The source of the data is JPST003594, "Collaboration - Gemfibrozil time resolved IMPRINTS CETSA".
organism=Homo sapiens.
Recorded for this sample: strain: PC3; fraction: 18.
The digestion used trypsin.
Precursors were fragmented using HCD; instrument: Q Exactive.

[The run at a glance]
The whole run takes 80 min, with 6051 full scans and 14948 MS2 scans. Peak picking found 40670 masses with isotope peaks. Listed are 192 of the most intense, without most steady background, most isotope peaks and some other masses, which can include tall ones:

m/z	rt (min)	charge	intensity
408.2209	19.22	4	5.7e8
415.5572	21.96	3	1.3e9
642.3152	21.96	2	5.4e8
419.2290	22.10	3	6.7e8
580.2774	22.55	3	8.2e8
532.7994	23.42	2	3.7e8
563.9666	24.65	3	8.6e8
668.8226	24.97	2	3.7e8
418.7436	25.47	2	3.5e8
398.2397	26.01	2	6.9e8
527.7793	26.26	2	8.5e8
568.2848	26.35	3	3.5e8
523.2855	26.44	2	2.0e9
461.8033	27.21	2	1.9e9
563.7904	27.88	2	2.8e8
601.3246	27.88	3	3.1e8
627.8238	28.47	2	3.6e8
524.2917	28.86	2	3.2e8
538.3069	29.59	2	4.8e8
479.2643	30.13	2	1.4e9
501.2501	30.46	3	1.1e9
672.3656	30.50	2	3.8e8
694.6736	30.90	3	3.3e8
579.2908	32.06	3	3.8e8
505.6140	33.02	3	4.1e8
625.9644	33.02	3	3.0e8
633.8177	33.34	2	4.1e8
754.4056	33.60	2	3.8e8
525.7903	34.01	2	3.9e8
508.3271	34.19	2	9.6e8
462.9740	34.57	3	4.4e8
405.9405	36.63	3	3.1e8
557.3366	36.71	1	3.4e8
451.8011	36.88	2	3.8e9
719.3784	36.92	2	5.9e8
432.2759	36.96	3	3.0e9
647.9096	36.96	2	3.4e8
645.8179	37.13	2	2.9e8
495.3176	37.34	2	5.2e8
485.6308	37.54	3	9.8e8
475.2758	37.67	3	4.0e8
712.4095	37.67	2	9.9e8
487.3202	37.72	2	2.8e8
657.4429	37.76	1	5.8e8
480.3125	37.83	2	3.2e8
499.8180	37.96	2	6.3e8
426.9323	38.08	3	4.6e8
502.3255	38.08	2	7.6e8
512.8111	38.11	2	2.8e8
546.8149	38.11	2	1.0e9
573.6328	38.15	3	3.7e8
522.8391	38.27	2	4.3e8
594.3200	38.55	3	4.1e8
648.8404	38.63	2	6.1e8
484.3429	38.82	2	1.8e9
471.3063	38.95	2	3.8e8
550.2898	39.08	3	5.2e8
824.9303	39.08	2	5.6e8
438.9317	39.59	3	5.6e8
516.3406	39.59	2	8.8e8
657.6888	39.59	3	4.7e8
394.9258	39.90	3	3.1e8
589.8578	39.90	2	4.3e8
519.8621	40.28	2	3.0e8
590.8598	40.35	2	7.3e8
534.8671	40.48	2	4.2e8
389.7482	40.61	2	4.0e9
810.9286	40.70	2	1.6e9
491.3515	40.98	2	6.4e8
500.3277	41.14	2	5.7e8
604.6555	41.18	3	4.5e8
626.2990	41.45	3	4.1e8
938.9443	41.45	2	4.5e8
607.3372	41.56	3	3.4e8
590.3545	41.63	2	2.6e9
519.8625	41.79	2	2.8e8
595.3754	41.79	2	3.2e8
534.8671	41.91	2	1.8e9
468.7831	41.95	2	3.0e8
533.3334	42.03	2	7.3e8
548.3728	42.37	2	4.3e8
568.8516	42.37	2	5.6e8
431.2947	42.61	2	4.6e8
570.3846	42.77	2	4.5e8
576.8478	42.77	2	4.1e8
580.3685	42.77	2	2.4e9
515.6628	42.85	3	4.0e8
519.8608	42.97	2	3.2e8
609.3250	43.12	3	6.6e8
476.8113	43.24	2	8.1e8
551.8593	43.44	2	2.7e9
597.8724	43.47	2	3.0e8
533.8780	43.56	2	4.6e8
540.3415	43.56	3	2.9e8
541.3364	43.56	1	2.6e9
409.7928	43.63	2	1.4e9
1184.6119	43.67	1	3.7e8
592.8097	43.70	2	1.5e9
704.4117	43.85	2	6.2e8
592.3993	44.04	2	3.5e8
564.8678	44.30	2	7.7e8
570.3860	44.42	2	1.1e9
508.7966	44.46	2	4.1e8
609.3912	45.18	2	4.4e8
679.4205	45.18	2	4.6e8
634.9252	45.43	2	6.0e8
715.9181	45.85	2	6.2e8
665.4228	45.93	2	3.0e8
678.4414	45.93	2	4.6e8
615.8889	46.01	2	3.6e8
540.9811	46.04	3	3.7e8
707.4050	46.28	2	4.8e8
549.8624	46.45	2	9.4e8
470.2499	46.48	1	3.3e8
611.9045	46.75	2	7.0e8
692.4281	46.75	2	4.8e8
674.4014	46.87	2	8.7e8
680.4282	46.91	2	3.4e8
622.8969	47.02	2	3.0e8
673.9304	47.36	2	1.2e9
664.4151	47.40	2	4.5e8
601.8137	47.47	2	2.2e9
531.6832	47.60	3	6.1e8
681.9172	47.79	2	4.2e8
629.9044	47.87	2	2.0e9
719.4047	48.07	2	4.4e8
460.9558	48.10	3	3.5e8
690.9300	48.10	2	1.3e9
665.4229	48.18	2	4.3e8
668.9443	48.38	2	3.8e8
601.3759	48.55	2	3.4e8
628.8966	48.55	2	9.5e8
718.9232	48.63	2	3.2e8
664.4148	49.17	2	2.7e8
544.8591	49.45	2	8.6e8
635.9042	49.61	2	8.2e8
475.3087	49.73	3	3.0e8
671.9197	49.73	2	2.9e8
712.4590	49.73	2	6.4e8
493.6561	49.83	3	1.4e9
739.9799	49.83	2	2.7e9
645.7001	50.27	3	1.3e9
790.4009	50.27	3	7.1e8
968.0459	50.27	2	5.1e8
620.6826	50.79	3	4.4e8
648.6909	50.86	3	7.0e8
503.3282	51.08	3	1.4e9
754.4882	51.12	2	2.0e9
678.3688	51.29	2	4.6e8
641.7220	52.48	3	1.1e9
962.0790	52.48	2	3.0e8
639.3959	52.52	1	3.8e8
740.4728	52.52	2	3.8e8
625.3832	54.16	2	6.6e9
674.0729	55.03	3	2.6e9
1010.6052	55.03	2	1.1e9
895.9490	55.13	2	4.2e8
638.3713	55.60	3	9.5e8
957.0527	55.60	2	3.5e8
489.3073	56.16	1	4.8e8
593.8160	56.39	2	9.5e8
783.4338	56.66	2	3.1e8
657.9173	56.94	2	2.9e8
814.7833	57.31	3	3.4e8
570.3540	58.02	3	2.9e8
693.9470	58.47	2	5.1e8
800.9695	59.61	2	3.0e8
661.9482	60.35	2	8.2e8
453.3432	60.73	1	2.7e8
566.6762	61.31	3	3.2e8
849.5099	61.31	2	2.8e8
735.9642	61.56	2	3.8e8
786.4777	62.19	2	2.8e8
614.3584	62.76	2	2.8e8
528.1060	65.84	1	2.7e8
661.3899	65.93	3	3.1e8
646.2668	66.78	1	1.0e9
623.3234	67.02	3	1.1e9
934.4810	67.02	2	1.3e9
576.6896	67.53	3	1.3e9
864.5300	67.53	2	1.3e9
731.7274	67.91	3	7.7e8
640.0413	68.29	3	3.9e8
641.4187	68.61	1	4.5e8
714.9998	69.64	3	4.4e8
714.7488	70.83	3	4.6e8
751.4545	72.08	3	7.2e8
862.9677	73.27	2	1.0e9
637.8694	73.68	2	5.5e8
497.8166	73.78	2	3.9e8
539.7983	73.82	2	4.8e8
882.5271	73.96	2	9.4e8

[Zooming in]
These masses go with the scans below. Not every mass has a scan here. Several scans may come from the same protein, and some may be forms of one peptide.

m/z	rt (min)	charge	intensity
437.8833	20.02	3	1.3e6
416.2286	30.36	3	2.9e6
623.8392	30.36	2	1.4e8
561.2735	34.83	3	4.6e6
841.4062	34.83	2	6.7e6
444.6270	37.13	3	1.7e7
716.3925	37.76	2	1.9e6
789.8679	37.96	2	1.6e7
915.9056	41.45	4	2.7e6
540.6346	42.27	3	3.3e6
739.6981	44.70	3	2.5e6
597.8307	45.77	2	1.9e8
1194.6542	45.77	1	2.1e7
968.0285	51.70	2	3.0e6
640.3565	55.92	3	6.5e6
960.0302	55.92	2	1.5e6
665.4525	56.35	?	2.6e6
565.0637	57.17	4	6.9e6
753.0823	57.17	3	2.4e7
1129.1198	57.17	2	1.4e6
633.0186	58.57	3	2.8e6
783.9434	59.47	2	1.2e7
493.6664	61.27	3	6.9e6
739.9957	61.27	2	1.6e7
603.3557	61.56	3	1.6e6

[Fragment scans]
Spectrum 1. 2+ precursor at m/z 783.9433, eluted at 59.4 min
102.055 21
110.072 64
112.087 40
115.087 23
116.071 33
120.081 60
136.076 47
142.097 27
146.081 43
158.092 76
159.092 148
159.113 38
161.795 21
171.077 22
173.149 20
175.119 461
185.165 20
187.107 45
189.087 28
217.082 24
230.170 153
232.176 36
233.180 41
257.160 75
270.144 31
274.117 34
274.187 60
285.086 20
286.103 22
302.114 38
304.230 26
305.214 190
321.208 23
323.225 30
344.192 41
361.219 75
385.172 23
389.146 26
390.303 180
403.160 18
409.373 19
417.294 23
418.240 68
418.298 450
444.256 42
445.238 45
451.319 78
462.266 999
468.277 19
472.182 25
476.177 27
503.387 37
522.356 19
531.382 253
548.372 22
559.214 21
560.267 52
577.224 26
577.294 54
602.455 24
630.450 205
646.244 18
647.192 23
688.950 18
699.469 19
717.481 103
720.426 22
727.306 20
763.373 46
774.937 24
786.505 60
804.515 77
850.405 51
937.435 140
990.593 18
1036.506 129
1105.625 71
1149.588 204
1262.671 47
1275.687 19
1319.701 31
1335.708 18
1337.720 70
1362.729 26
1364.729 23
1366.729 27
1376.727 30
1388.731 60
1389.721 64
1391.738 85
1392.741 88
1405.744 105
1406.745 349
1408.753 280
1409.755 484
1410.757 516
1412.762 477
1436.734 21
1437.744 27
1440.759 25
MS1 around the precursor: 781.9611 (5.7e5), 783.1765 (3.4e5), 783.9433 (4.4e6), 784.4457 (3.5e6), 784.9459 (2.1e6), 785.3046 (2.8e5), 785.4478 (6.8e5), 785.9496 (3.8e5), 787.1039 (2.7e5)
Peak identities: imm. R-17 (112.087) | y1-17 (158.092) | imm. W (159.092) | internal VS-28 (159.113) | internal TS-18 (171.077) | y1 (175.119) | internal VS (187.107) | internal TS (189.087) | internal DT (217.082) | y2-17 (257.160) | internal SW (274.117) | y2 (274.187) | internal WD (302.114) | cleaved tag (305.214) | y3-17 (344.192) | y3 (361.219) | internal SWD (389.146) | a1 (390.303) | internal WDT (403.160) | b1 (418.298) | y4-18 (444.256) | y4-17 (445.238) | y4 (462.266) | internal SSWD (476.177) | a2 (503.387) | b2 (531.382) | y5-17 (560.267) | y5 (577.294) | a3 (602.455) | b3 (630.450) | b4-18 (699.469) | b4 (717.481) | y6 (763.373) | precursor-18^2 (774.937) | b5-18 (786.505) | b5 (804.515) | y7 (850.405) | y8 (937.435) | b6 (990.593) | y9 (1036.506) | b7 (1105.625) | y10 (1149.588) | b9-18 (1275.687)
ID: (+304.21)-LLVSSWDTSVR (0.99)

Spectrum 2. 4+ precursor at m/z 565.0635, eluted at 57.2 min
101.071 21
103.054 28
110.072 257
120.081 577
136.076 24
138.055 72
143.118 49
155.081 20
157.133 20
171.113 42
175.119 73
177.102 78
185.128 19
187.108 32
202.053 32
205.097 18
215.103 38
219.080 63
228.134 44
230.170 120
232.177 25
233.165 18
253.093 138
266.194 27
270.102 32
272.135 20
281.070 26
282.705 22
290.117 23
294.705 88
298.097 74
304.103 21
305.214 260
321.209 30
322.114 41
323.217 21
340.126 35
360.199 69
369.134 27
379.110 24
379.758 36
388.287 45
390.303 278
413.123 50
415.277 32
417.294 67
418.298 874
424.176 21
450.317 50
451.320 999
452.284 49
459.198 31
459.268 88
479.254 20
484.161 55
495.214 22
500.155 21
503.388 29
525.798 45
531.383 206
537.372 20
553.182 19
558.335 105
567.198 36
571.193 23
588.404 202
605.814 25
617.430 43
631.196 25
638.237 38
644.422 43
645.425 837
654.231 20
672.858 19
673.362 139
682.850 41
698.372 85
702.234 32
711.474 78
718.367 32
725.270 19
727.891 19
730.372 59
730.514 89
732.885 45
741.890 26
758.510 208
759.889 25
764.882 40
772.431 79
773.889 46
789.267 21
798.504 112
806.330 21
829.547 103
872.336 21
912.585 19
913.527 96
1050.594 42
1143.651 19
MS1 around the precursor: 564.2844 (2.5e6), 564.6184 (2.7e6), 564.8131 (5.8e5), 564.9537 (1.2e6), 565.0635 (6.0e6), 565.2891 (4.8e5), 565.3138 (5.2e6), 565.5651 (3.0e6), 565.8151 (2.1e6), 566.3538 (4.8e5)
Peak identities: imm. H (110.072) | imm. F (120.081) | internal IG-28 (143.118) | internal LA-28 (157.133) | internal IG (171.113) | internal LA (185.128) | internal AM(+15.99) (219.080) | internal IGG (228.134) | internal HD (253.093) | internal C(+57.02)H-28 (270.102) | y2^2 (282.705) | internal AM(+15.99)A (290.117) | internal C(+57.02)H (298.097) | cleaved tag (305.214) | internal HDS-18 (322.114) | internal HDS (340.126) | internal AC(+57.02)H (369.134) | internal M(+15.99)AC(+57.02) (379.110) | a1 (390.303) | internal C(+57.02)HD (413.123) | b1 (418.298) | y1 (451.320) | internal AC(+57.02)HD (484.161) | internal C(+57.02)HDS (500.155) | a2 (503.388) | y6^2 (525.798) | b2 (531.383) | b3 (588.404) | y7^2 (605.814) | a4 (617.430) | b4 (645.425) | b10^2 (672.858) | y3 (711.474) | b11^2 (730.372) | a5 (730.514) | b5 (758.510) | b12-18^2 (764.882) | b12^2 (773.889) | y4 (798.504) | b6 (829.547) | b7-64 (912.585) | y5 (913.527) | y6 (1050.594) | b9-64 (1143.651)
ID: (+304.21)-LIGGLAM(+15.99)AC(+57.02)HDSFLK(+304.21) (0.99)

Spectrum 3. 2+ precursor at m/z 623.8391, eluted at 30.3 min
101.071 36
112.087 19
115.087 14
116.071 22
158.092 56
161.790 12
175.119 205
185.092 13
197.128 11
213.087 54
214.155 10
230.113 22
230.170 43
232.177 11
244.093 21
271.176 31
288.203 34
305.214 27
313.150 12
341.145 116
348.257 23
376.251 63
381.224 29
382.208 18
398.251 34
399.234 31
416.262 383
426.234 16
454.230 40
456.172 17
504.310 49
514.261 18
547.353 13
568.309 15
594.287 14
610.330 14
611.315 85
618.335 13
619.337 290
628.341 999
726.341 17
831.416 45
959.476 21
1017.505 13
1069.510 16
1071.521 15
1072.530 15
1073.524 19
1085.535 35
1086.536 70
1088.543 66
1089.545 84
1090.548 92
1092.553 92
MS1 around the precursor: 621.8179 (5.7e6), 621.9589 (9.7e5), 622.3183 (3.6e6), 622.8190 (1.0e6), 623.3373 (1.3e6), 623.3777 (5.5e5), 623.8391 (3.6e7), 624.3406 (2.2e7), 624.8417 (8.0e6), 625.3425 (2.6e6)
Peak identities: imm. Q (101.071) | imm. R-17 (112.087) | y1-17 (158.092) | y1 (175.119) | internal DP-28 (185.092) | internal DP (213.087) | internal QD (244.093) | y2-17 (271.176) | y2 (288.203) | cleaved tag (305.214) | internal QDP (341.145) | a1 (348.257) | b1 (376.251) | y3-18 (398.251) | y3-17 (399.234) | y3 (416.262) | internal PDQL (454.230) | internal QDPD (456.172) | b2 (504.310) | y4-17 (514.261) | y5-18 (610.330) | y5-17 (611.315) | b3 (619.337) | y5 (628.341) | y6-17 (726.341) | b5 (831.416) | b6 (959.476)
ID: (+304.21)-AQDPDQLR (0.99)

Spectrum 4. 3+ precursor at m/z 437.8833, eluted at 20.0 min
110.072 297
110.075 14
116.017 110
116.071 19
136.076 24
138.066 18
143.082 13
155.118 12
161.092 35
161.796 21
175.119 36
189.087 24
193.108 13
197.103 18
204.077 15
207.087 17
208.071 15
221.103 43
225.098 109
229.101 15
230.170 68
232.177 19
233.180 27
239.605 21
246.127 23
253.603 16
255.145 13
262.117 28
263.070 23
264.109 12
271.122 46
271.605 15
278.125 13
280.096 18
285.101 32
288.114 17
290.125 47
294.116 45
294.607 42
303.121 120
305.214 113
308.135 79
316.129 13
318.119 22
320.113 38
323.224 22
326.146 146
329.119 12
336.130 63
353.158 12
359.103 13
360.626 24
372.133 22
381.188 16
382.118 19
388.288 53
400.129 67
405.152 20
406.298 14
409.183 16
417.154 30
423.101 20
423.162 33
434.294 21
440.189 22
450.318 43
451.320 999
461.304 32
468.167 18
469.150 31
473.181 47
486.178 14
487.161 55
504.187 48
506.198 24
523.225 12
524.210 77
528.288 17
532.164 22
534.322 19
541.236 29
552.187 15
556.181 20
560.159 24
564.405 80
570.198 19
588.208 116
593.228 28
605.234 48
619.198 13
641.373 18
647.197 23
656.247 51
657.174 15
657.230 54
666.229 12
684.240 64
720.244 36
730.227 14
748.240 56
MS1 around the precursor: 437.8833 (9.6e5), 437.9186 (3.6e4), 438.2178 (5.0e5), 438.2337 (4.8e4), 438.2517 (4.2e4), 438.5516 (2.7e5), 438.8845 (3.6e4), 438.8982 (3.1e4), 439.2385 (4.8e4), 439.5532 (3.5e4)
Peak identities: imm. H (110.072) | a2 (161.092) | b2 (189.087) | internal SH-28 (197.103) | internal SH-18 (207.087) | internal SH (225.098) | internal M(+15.99)D (263.070) | internal HM(+15.99) (285.101) | b5^2 (294.607) | cleaved tag (305.214) | b3-18 (308.135) | b3 (326.146) | internal SHM(+15.99) (372.133) | internal HM(+15.99)D (400.129) | b4-64 (409.183) | internal M(+15.99)DC(+57.02) (423.101) | y1-17 (434.294) | y1 (451.320) | b4 (473.181) | internal SHM(+15.99)D (487.161) | b5-64 (524.210) | internal HM(+15.99)DC(+57.02) (560.159) | y2 (564.405) | b5-18 (570.198) | b5 (588.208) | b6-64 (684.240) | a6 (720.244) | b6-18 (730.227) | b6 (748.240)
ID: TSHM(+15.99)DC(+57.02)IK(+304.21) (0.99)

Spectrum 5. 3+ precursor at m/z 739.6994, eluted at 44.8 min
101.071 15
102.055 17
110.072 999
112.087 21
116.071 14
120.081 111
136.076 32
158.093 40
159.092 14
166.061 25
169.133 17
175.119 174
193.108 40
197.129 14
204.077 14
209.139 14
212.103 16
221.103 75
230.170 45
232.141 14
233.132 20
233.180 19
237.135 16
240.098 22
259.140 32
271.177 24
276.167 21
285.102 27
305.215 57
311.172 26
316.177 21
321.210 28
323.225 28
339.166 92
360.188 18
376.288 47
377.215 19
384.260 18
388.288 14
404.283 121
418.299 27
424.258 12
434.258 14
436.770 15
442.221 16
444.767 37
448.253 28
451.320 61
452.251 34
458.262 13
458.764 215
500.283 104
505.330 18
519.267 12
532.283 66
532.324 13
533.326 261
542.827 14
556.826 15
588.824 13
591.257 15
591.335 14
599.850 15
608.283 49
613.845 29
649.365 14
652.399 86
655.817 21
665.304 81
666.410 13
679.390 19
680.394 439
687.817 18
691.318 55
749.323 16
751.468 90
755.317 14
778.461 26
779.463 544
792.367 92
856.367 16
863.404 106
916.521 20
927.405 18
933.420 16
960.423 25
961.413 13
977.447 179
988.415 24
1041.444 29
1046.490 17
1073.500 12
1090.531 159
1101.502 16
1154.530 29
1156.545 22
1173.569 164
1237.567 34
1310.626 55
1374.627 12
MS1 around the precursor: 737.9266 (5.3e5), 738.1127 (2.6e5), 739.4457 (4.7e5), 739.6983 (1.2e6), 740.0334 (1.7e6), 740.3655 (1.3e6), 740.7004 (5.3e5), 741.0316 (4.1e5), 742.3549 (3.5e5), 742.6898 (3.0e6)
Peak identities: imm. E (102.055) | imm. H (110.072) | imm. R-17 (112.087) | imm. F (120.081) | y1-17 (158.093) | y1 (175.119) | internal VH-28 (209.139) | internal VH (237.135) | y2-17 (259.140) | y2 (276.167) | internal HM(+15.99) (285.102) | cleaved tag (305.215) | y3-17 (360.188) | a1 (376.288) | y3 (377.215) | b1 (404.283) | y4 (448.253) | b5^2 (458.764) | a2 (505.330) | b6^2 (532.283) | b2 (533.326) | b7^2 (588.824) | y5-17 (591.257) | y5 (608.283) | a3 (652.399) | b3 (680.394) | y6-64 (691.318) | a4 (751.468) | y6 (755.317) | b4 (779.463) | y7-64 (792.367) | y7 (856.367) | y8-64 (863.404) | b5 (916.521) | y8 (927.405) | y9-64 (977.447) | y9 (1041.444) | y10-64 (1090.531) | y10 (1154.530) | y11-64 (1237.567) | y12-64 (1374.627)
ID: (+304.21)-VEFVHM(+15.99)LNATM(+15.99)C(+57.02)ATTR (0.99)

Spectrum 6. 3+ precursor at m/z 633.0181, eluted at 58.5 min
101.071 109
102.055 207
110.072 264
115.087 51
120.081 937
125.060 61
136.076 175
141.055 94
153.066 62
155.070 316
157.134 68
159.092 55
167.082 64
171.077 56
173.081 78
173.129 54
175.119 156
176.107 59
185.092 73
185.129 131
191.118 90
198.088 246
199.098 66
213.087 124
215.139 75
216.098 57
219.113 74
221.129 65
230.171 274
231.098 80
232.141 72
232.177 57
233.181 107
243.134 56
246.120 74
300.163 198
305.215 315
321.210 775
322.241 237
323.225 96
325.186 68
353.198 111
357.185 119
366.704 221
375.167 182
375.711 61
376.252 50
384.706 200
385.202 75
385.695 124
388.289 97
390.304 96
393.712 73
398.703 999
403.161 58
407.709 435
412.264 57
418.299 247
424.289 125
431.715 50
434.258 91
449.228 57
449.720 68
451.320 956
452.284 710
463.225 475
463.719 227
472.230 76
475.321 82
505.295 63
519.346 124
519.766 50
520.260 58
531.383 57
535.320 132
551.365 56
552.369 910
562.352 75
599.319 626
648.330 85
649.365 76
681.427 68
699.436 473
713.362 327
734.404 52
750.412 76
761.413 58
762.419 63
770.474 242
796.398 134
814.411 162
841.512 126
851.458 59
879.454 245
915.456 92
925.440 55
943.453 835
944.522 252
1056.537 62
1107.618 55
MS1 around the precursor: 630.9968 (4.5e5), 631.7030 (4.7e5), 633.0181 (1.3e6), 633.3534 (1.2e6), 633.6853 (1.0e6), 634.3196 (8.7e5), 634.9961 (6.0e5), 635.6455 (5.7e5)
Peak identities: imm. E (102.055) | imm. F (120.081) | cleaved tag (305.215) | a1 (424.289) | y1 (451.320) | b1 (452.284) | b2-64 (535.320) | y2 (552.369) | b2 (599.319) | b3-64 (649.365) | y3-18 (681.427) | y3 (699.436) | b3 (713.362) | b4-64 (750.412) | y4 (770.474) | b4-18 (796.398) | b4 (814.411) | y5 (841.512) | b5-64 (879.454) | a5 (915.456) | b5-18 (925.440) | b5 (943.453) | b6 (1056.537)
ID: (+304.21)-FM(+15.99)NTELAAFTK(+304.21) (0.99)

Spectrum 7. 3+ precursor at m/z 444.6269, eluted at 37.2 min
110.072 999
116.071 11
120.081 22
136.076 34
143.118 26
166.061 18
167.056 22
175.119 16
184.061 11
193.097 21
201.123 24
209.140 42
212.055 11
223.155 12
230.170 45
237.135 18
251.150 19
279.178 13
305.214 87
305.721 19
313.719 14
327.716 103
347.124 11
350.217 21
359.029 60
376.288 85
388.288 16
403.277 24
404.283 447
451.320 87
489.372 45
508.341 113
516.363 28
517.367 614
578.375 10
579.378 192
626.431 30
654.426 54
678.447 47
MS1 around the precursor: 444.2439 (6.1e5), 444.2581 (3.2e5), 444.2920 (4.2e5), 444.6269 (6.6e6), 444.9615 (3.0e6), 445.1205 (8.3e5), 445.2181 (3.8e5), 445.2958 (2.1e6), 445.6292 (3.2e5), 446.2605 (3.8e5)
Peak identities: imm. H (110.072) | internal HV-28 (209.140) | internal IH-28 (223.155) | internal HV (237.135) | internal IH (251.150) | cleaved tag (305.214) | b3^2 (327.716) | internal IHV (350.217) | a1 (376.288) | b1 (404.283) | y1 (451.320) | a2 (489.372) | y2 (508.341) | b2 (517.367) | y3 (579.378) | a3 (626.431) | b3 (654.426) | y4 (678.447)
ID: (+304.21)-VIHVAGK(+304.21) (0.98)

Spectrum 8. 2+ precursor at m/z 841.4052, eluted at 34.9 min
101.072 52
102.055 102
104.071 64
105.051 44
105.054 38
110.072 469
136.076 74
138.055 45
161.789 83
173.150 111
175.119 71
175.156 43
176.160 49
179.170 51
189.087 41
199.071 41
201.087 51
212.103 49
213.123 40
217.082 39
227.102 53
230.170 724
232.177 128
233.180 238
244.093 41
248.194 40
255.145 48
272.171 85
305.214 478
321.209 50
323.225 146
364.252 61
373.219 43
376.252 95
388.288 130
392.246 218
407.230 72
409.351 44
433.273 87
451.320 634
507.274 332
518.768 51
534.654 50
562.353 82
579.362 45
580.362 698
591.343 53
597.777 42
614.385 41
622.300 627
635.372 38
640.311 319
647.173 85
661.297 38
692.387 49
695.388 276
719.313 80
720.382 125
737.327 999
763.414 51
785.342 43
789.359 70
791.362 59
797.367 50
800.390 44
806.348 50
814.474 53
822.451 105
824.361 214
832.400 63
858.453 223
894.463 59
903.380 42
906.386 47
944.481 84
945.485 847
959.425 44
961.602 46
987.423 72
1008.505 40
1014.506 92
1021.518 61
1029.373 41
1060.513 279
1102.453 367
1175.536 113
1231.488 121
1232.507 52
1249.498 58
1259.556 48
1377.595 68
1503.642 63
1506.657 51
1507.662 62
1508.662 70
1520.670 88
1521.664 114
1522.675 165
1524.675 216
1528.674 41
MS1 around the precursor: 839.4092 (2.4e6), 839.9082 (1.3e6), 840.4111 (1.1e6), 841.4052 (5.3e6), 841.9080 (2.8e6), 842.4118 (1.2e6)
Peak identities: imm. E (102.055) | imm. Y (136.076) | cleaved tag (305.214) | a1 (364.252) | b1 (392.246) | y1 (451.320) | b2 (507.274) | y2-18 (562.353) | y2 (580.362) | b3 (622.300) | y3 (695.388) | b4-18 (719.313) | b4 (737.327) | b5-18 (806.348) | b5 (824.361) | precursor-18^2 (832.400) | y4 (858.453) | y5 (945.485) | a6 (959.425) | b6 (987.423) | y6 (1060.513) | b7 (1102.453) | y7 (1175.536) | b8 (1231.488)
ID: (+304.21)-SDDN(+0.98)SYDEK(+304.21) (0.99)

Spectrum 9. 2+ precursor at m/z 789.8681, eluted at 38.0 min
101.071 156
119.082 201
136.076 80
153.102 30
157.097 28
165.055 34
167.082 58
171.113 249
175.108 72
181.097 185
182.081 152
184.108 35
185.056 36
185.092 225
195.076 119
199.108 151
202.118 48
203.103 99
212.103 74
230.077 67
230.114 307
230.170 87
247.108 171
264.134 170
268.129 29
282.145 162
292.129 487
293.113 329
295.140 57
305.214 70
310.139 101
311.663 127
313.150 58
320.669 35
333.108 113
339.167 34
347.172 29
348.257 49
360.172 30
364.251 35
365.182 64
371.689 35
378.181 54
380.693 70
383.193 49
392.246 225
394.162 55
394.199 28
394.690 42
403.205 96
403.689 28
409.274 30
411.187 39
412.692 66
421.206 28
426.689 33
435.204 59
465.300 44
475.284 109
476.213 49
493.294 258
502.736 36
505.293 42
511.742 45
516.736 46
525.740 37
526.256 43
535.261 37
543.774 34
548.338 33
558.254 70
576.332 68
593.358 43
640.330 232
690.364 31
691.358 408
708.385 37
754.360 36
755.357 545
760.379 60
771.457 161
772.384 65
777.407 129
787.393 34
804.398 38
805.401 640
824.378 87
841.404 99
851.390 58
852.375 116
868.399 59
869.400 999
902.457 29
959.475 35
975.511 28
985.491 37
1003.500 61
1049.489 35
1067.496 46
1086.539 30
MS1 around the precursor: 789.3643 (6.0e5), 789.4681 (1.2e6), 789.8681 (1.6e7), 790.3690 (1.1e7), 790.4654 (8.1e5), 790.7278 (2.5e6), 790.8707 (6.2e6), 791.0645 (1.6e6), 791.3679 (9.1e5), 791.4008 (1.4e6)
Peak identities: imm. Q (101.071) | imm. Y (136.076) | y1 (182.081) | y2-18 (292.129) | y2-17 (293.113) | internal NPT-18 (295.140) | cleaved tag (305.214) | y2 (310.139) | internal NPT (313.150) | a1 (364.251) | b1 (392.246) | y3-17 (394.162) | y3 (411.187) | a2 (465.300) | b2-18 (475.284) | b2 (493.294) | b3-64 (576.332) | b3 (640.330) | b4-64 (691.358) | b4 (755.357) | b5-64 (805.401) | y7 (824.378) | a5 (841.404) | b5-18 (851.390) | b5-17 (852.375) | b5 (869.400) | b6-64 (902.457) | b7-64 (1003.500) | b7-18 (1049.489) | b7 (1067.496)
ID: (+304.21)-STM(+15.99)DNPTTTQY (0.99)

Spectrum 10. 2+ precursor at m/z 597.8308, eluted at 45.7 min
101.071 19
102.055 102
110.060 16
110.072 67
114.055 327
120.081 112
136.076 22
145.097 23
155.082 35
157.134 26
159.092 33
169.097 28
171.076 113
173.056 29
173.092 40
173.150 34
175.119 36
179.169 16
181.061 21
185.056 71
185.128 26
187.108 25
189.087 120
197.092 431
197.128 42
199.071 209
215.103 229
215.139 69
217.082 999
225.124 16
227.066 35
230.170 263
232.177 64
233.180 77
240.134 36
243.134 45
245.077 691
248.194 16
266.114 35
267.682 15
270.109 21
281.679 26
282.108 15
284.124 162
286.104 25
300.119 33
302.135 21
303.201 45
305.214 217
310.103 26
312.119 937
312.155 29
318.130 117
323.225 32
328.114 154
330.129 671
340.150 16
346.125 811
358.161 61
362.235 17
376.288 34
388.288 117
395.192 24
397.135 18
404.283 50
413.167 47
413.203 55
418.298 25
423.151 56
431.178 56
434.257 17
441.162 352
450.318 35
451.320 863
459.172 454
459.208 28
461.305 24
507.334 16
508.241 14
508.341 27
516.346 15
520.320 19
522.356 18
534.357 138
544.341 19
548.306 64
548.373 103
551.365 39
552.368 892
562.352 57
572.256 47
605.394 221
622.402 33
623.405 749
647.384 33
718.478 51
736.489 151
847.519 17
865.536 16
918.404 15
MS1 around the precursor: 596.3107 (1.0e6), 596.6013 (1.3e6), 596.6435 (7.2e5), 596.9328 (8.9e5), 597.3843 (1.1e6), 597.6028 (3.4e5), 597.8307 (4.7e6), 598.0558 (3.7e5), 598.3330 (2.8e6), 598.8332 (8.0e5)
Peak identities: imm. E (102.055) | b1 (114.055) | internal AT-28 (145.097) | internal AT-18 (155.082) | internal LA-28 (157.134) | internal AT (173.092) | internal LA (185.128) | a2 (187.108) | internal TD-28 (189.087) | b2-18 (197.092) | internal TD-18 (199.071) | b2 (215.103) | internal EL-28 (215.139) | internal TD (217.082) | internal EL-18 (225.124) | internal DE-18 (227.066) | internal EL (243.134) | internal DE (245.077) | a3 (302.135) | cleaved tag (305.214) | b3-18 (312.119) | internal TDE-18 (328.114) | b3 (330.129) | internal DEL-18 (340.150) | internal TDE (346.125) | internal DEL (358.161) | a4 (431.178) | b4-18 (441.162) | y1 (451.320) | b4 (459.172) | internal TDEL (459.208) | y2-18 (534.357) | y2 (552.368) | b5 (572.256) | y3-18 (605.394) | y3 (623.405) | y4-18 (718.478) | y4 (736.489) | y5-18 (847.519) | y5 (865.536)
ID: (+42.01)-ATDELATK(+304.21) (0.99)

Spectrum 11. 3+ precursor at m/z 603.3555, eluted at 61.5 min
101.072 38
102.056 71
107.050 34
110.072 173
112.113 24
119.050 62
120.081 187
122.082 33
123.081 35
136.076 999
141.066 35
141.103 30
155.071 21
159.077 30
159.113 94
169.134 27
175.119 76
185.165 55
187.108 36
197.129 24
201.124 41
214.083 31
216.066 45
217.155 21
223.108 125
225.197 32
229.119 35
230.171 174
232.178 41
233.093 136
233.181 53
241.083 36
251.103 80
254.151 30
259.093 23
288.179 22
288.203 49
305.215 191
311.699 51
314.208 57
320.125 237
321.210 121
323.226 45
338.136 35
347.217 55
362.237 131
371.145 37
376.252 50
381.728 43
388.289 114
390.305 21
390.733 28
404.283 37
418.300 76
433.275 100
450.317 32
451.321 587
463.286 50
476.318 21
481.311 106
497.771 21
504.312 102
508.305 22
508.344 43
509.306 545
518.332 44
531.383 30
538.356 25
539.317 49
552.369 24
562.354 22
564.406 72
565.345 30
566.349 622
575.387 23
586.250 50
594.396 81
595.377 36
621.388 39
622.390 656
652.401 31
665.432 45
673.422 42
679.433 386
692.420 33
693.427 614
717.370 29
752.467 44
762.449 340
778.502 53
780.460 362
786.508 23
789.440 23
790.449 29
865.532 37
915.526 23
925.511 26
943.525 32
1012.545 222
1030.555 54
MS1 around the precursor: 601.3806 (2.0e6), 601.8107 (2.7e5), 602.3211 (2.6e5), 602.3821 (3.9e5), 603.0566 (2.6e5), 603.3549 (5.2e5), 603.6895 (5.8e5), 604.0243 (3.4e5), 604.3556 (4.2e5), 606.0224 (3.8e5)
Peak identities: imm. F (120.081) | imm. Y (136.076) | internal AS-18 (141.066) | internal AS (159.077) | internal SV-28 (159.113) | internal SV (187.108) | internal ID-28 (201.124) | internal SY-28 (223.108) | internal ID (229.119) | internal SY-18 (233.093) | internal SY (251.103) | cleaved tag (305.215) | internal SYS-18 (320.125) | internal SYS (338.136) | b1 (362.237) | y5^2 (433.275) | y1 (451.321) | a2 (481.311) | b2 (509.306) | y2 (566.349) | a3 (594.396) | b3 (622.390) | a4 (665.432) | y3 (679.433) | b4 (693.427) | a5 (752.467) | b5-18 (762.449) | y4 (778.502) | b5 (780.460) | y5 (865.532) | a6 (915.526) | b6-18 (925.511) | b6 (943.525) | b7-18 (1012.545) | b7 (1030.555)
ID: (+304.21)-GFLASYSVIDK(+304.21) (0.99)

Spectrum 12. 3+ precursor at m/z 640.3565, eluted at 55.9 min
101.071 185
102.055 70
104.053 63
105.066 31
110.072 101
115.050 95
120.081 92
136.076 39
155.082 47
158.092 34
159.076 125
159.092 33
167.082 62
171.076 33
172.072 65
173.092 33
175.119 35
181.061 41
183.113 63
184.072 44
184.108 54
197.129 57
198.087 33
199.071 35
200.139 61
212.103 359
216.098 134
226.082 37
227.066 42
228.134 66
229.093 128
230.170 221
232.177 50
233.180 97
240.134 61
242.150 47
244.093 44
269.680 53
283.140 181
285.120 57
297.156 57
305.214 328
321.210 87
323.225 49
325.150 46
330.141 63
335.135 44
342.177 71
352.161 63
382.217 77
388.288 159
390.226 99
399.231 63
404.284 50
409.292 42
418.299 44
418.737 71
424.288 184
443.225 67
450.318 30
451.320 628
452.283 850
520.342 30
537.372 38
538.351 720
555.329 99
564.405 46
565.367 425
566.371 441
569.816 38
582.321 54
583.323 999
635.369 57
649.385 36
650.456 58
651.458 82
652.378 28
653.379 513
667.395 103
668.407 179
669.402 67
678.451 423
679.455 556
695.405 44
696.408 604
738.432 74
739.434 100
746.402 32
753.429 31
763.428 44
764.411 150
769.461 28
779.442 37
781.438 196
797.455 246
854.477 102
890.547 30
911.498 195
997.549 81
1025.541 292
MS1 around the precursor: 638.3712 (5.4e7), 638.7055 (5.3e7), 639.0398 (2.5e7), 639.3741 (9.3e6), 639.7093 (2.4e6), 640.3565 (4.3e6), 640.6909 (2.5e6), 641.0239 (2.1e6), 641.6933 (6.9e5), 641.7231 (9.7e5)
Peak identities: imm. Q (101.071) | imm. M (104.053) | internal GG (115.050) | imm. F (120.081) | internal TG (159.076) | internal GN (172.072) | internal TGG-18 (198.087) | internal NL-28 (200.139) | internal TGG (216.098) | internal NL (228.134) | internal GGN (229.093) | internal LQ (242.150) | internal QD (244.093) | y2^2 (269.680) | cleaved tag (305.214) | internal TGGN (330.141) | internal GGNL (342.177) | y4-18^2 (382.217) | a1 (424.288) | y1 (451.320) | b1 (452.283) | y2-18 (520.342) | y2 (538.351) | a2 (555.329) | b2 (583.323) | y3-18 (635.369) | y3 (653.379) | a3 (668.407) | b3 (696.408) | y4-18 (763.428) | y4-17 (764.411) | a4 (769.461) | b4-18 (779.442) | y4 (781.438) | b4 (797.455) | b5 (854.477) | b6 (911.498) | a7 (997.549) | b7 (1025.541)
ID: (+304.21)-FMITGGNLQDSK(+304.21) (0.99)

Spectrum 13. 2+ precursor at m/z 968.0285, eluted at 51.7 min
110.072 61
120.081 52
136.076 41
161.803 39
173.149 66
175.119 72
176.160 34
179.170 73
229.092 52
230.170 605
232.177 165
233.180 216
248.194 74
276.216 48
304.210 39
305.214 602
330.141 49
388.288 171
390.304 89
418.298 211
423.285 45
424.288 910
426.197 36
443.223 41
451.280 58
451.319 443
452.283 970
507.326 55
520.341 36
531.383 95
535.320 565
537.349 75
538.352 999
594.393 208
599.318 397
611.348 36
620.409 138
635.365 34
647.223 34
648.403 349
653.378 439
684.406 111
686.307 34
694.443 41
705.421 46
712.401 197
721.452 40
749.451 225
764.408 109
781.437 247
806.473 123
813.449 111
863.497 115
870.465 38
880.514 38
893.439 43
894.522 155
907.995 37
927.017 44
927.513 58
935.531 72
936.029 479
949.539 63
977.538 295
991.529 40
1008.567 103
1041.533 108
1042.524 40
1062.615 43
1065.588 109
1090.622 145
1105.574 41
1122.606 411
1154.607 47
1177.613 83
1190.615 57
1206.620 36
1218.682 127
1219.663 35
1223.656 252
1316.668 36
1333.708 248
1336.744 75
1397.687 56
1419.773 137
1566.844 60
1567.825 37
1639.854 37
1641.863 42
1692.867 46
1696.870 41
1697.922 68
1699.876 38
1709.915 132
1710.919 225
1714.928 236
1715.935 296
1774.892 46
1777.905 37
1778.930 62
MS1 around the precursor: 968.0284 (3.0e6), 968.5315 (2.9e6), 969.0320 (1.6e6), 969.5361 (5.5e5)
Relative to scan 12, this peptide measures about 15.99 Da heavier. Recurring here: scan 12's b1, y1, y2, y3 and y4. Moved by the same mass: scan 12's b2 to 599.318, b3 to 712.401, b4 to 813.449, b5 to 870.465, b7 to 1041.533.
Peak identities: imm. F (120.081) | internal GGN (229.092) | cleaved tag (305.214) | internal TGGN (330.141) | a1 (424.288) | y1 (451.319) | b1 (452.283) | y2-18 (520.341) | b2-64 (535.320) | y2 (538.352) | b2 (599.318) | y3-18 (635.365) | b3-64 (648.403) | y3 (653.378) | a3 (684.406) | b3 (712.401) | b4-64 (749.451) | y4-17 (764.408) | y4 (781.437) | b5-64 (806.473) | b4 (813.449) | b6-64 (863.497) | b5 (870.465) | y5 (894.522) | precursor-64^2 (936.029) | b7-64 (977.538) | y6-17 (991.529) | y6 (1008.567) | b7 (1041.533) | y7 (1065.588) | b8-64 (1090.622) | y8-17 (1105.574) | y8 (1122.606) | y9-17 (1206.620) | b9-64 (1218.682) | y9 (1223.656) | b10-64 (1333.708) | y10 (1336.744) | y11-64 (1419.773)
ID: (+304.21)-FM(+15.99)ITGGNLQDSK(+304.21) (0.99)

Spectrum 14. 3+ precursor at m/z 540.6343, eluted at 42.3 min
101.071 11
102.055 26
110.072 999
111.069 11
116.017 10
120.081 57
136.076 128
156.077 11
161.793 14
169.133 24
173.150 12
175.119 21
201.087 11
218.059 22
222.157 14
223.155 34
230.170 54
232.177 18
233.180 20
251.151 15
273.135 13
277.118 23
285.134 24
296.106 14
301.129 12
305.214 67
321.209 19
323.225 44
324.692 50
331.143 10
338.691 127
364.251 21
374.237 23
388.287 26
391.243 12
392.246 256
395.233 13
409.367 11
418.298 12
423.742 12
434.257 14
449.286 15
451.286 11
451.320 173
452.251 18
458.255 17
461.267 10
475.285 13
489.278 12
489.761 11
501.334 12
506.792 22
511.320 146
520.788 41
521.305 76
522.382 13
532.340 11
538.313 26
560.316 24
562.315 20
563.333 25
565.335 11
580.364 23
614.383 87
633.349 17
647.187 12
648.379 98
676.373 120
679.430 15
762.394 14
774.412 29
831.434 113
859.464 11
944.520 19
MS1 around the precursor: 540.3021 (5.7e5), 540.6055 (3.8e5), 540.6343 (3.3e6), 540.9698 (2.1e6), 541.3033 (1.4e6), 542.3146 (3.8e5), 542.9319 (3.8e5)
Peak identities: imm. H (110.072) | imm. F (120.081) | imm. Y (136.076) | internal GC(+57.02) (218.059) | internal HI-28 (223.155) | internal HI (251.151) | internal FH (285.134) | cleaved tag (305.214) | internal IGC(+57.02) (331.143) | b3^2 (338.691) | a1 (364.251) | b1 (392.246) | b4^2 (395.233) | b5^2 (423.742) | y1 (451.320) | a2 (511.320) | b2-18 (521.305) | y2 (614.383) | a3 (648.379) | b3 (676.373) | y3 (774.412) | y4 (831.434) | y5 (944.520)
ID: (+304.21)-SFHIGC(+57.02)YK(+304.21) (0.99)

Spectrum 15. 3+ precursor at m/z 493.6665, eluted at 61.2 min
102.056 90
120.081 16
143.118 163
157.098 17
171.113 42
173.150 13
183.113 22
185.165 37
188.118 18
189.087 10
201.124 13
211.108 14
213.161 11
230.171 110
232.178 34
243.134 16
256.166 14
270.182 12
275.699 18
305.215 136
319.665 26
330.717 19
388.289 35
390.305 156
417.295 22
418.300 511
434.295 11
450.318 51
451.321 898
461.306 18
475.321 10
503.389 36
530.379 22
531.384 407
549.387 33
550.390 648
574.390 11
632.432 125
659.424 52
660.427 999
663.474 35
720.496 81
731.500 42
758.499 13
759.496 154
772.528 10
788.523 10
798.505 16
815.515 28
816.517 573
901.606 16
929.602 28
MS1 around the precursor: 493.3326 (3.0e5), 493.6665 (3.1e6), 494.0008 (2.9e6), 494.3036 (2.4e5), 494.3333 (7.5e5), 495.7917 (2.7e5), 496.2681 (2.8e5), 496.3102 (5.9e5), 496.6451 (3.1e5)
Peak identities: imm. E (102.056) | internal GI-28 (143.118) | internal VG (157.098) | internal GI (171.113) | internal IV-28 (185.165) | internal IV (213.161) | internal LE (243.134) | internal VGI (270.182) | y2^2 (275.699) | cleaved tag (305.215) | a1 (390.305) | b1 (418.300) | y1-17 (434.295) | y1 (451.321) | a2 (503.389) | b2 (531.384) | y2 (550.390) | a3 (632.432) | b3 (660.427) | y3 (663.474) | y4 (720.496) | a4 (731.500) | b4 (759.496) | a5 (788.523) | b5-18 (798.505) | b5 (816.517) | a6 (901.606) | b6 (929.602)
ID: (+304.21)-LLEVGIVK(+304.21) (0.99)

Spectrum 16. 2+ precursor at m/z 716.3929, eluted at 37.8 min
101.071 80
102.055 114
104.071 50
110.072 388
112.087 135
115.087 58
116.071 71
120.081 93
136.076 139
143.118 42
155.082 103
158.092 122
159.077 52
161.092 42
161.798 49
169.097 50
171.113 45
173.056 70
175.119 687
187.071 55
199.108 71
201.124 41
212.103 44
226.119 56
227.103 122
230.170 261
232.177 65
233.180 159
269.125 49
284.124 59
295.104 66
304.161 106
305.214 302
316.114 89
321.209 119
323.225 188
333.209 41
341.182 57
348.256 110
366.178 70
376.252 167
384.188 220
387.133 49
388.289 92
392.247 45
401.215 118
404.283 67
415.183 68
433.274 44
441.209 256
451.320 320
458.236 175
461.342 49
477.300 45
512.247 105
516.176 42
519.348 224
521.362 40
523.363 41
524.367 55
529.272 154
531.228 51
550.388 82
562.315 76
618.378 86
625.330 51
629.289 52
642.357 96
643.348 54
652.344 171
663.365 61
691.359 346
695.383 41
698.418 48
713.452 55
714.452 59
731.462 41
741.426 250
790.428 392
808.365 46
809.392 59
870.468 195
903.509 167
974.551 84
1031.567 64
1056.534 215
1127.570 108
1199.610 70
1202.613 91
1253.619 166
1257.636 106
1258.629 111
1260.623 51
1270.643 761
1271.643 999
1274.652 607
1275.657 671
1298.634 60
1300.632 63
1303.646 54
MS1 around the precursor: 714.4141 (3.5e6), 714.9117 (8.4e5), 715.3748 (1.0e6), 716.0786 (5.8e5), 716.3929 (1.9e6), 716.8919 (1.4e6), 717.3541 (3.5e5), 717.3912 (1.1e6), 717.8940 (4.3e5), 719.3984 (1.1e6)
Peak identities: imm. E (102.055) | imm. R-17 (112.087) | y1-17 (158.092) | y1 (175.119) | internal AGP (226.119) | internal GPE (284.124) | y2 (304.161) | cleaved tag (305.214) | internal GEE (316.114) | a1 (348.256) | b1 (376.252) | y3-17 (384.188) | y3 (401.215) | internal GEEV (415.183) | b2 (433.274) | y4-17 (441.209) | y4 (458.236) | y5-17 (512.247) | y5 (529.272) | b3 (562.315) | y6-17 (625.330) | y6 (642.357) | a4 (663.365) | b4 (691.359) | y7 (741.426) | b5 (790.428) | y8 (870.468) | b6 (903.509) | b7 (974.551) | b8 (1031.567) | y10 (1056.534)
ID: (+304.21)-AGEEVIAGPER (0.99)

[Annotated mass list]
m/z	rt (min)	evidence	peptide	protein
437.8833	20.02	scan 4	TSHM(+15.99)DC(+57.02)IK(+304.21)	TF of Bos taurus, a contaminant
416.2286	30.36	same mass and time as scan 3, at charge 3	(+304.21)-AQDPDQLR	DPP3
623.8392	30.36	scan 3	(+304.21)-AQDPDQLR	DPP3
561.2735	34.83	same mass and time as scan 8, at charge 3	(+304.21)-SDDN(+0.98)SYDEK(+304.21)	SARS1
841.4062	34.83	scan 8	(+304.21)-SDDN(+0.98)SYDEK(+304.21)	SARS1
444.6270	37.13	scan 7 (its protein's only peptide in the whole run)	(+304.21)-VIHVAGK(+304.21)	ATXN10 (rests on one peptide)
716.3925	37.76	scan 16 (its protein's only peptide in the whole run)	(+304.21)-AGEEVIAGPER	GPRASP2 (rests on one peptide)
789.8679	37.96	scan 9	(+304.21)-STM(+15.99)DNPTTTQY	DYNLRB1
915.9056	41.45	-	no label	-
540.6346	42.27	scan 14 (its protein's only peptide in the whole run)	(+304.21)-SFHIGC(+57.02)YK(+304.21)	TRIP6 (rests on one peptide)
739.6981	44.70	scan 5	(+304.21)-VEFVHM(+15.99)LNATM(+15.99)C(+57.02)ATTR	SARS1
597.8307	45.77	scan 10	(+42.01)-ATDELATK(+304.21)	EFHD2
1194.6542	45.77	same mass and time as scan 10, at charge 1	(+42.01)-ATDELATK(+304.21)	EFHD2
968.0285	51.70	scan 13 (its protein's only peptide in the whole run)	(+304.21)-FM(+15.99)ITGGNLQDSK(+304.21)	TATDN1 (rests on one peptide)
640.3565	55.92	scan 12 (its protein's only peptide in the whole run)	(+304.21)-FMITGGNLQDSK(+304.21)	TATDN1 (rests on one peptide)
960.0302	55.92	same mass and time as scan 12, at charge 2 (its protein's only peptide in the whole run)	(+304.21)-FMITGGNLQDSK(+304.21)	TATDN1 (rests on one peptide)
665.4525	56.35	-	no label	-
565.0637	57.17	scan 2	(+304.21)-LIGGLAM(+15.99)AC(+57.02)HDSFLK(+304.21)	S100A11
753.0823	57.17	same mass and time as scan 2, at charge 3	(+304.21)-LIGGLAM(+15.99)AC(+57.02)HDSFLK(+304.21)	S100A11
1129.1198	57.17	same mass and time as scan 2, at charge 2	(+304.21)-LIGGLAM(+15.99)AC(+57.02)HDSFLK(+304.21)	S100A11
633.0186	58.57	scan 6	(+304.21)-FM(+15.99)NTELAAFTK(+304.21)	S100A11
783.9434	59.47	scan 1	(+304.21)-LLVSSWDTSVR	BUB3
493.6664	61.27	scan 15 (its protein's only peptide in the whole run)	(+304.21)-LLEVGIVK(+304.21)	EIF1B (rests on one peptide)
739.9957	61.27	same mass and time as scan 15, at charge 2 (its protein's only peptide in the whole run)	(+304.21)-LLEVGIVK(+304.21)	EIF1B (rests on one peptide)
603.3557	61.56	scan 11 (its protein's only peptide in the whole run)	(+304.21)-GFLASYSVIDK(+304.21)	DCBLD2 (rests on one peptide)

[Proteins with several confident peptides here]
- Scans 2 and 6: 2 peptides of Protein S100-A11 (S100A11, P31949). These scans cover residues 42-52 and 83-97 of its 105 residues.
- Scans 5 and 8: 2 peptides of Serine--tRNA ligase, cytoplasmic (SARS1, P49591). These scans cover residues 258-266 and 420-435 of its 514 residues.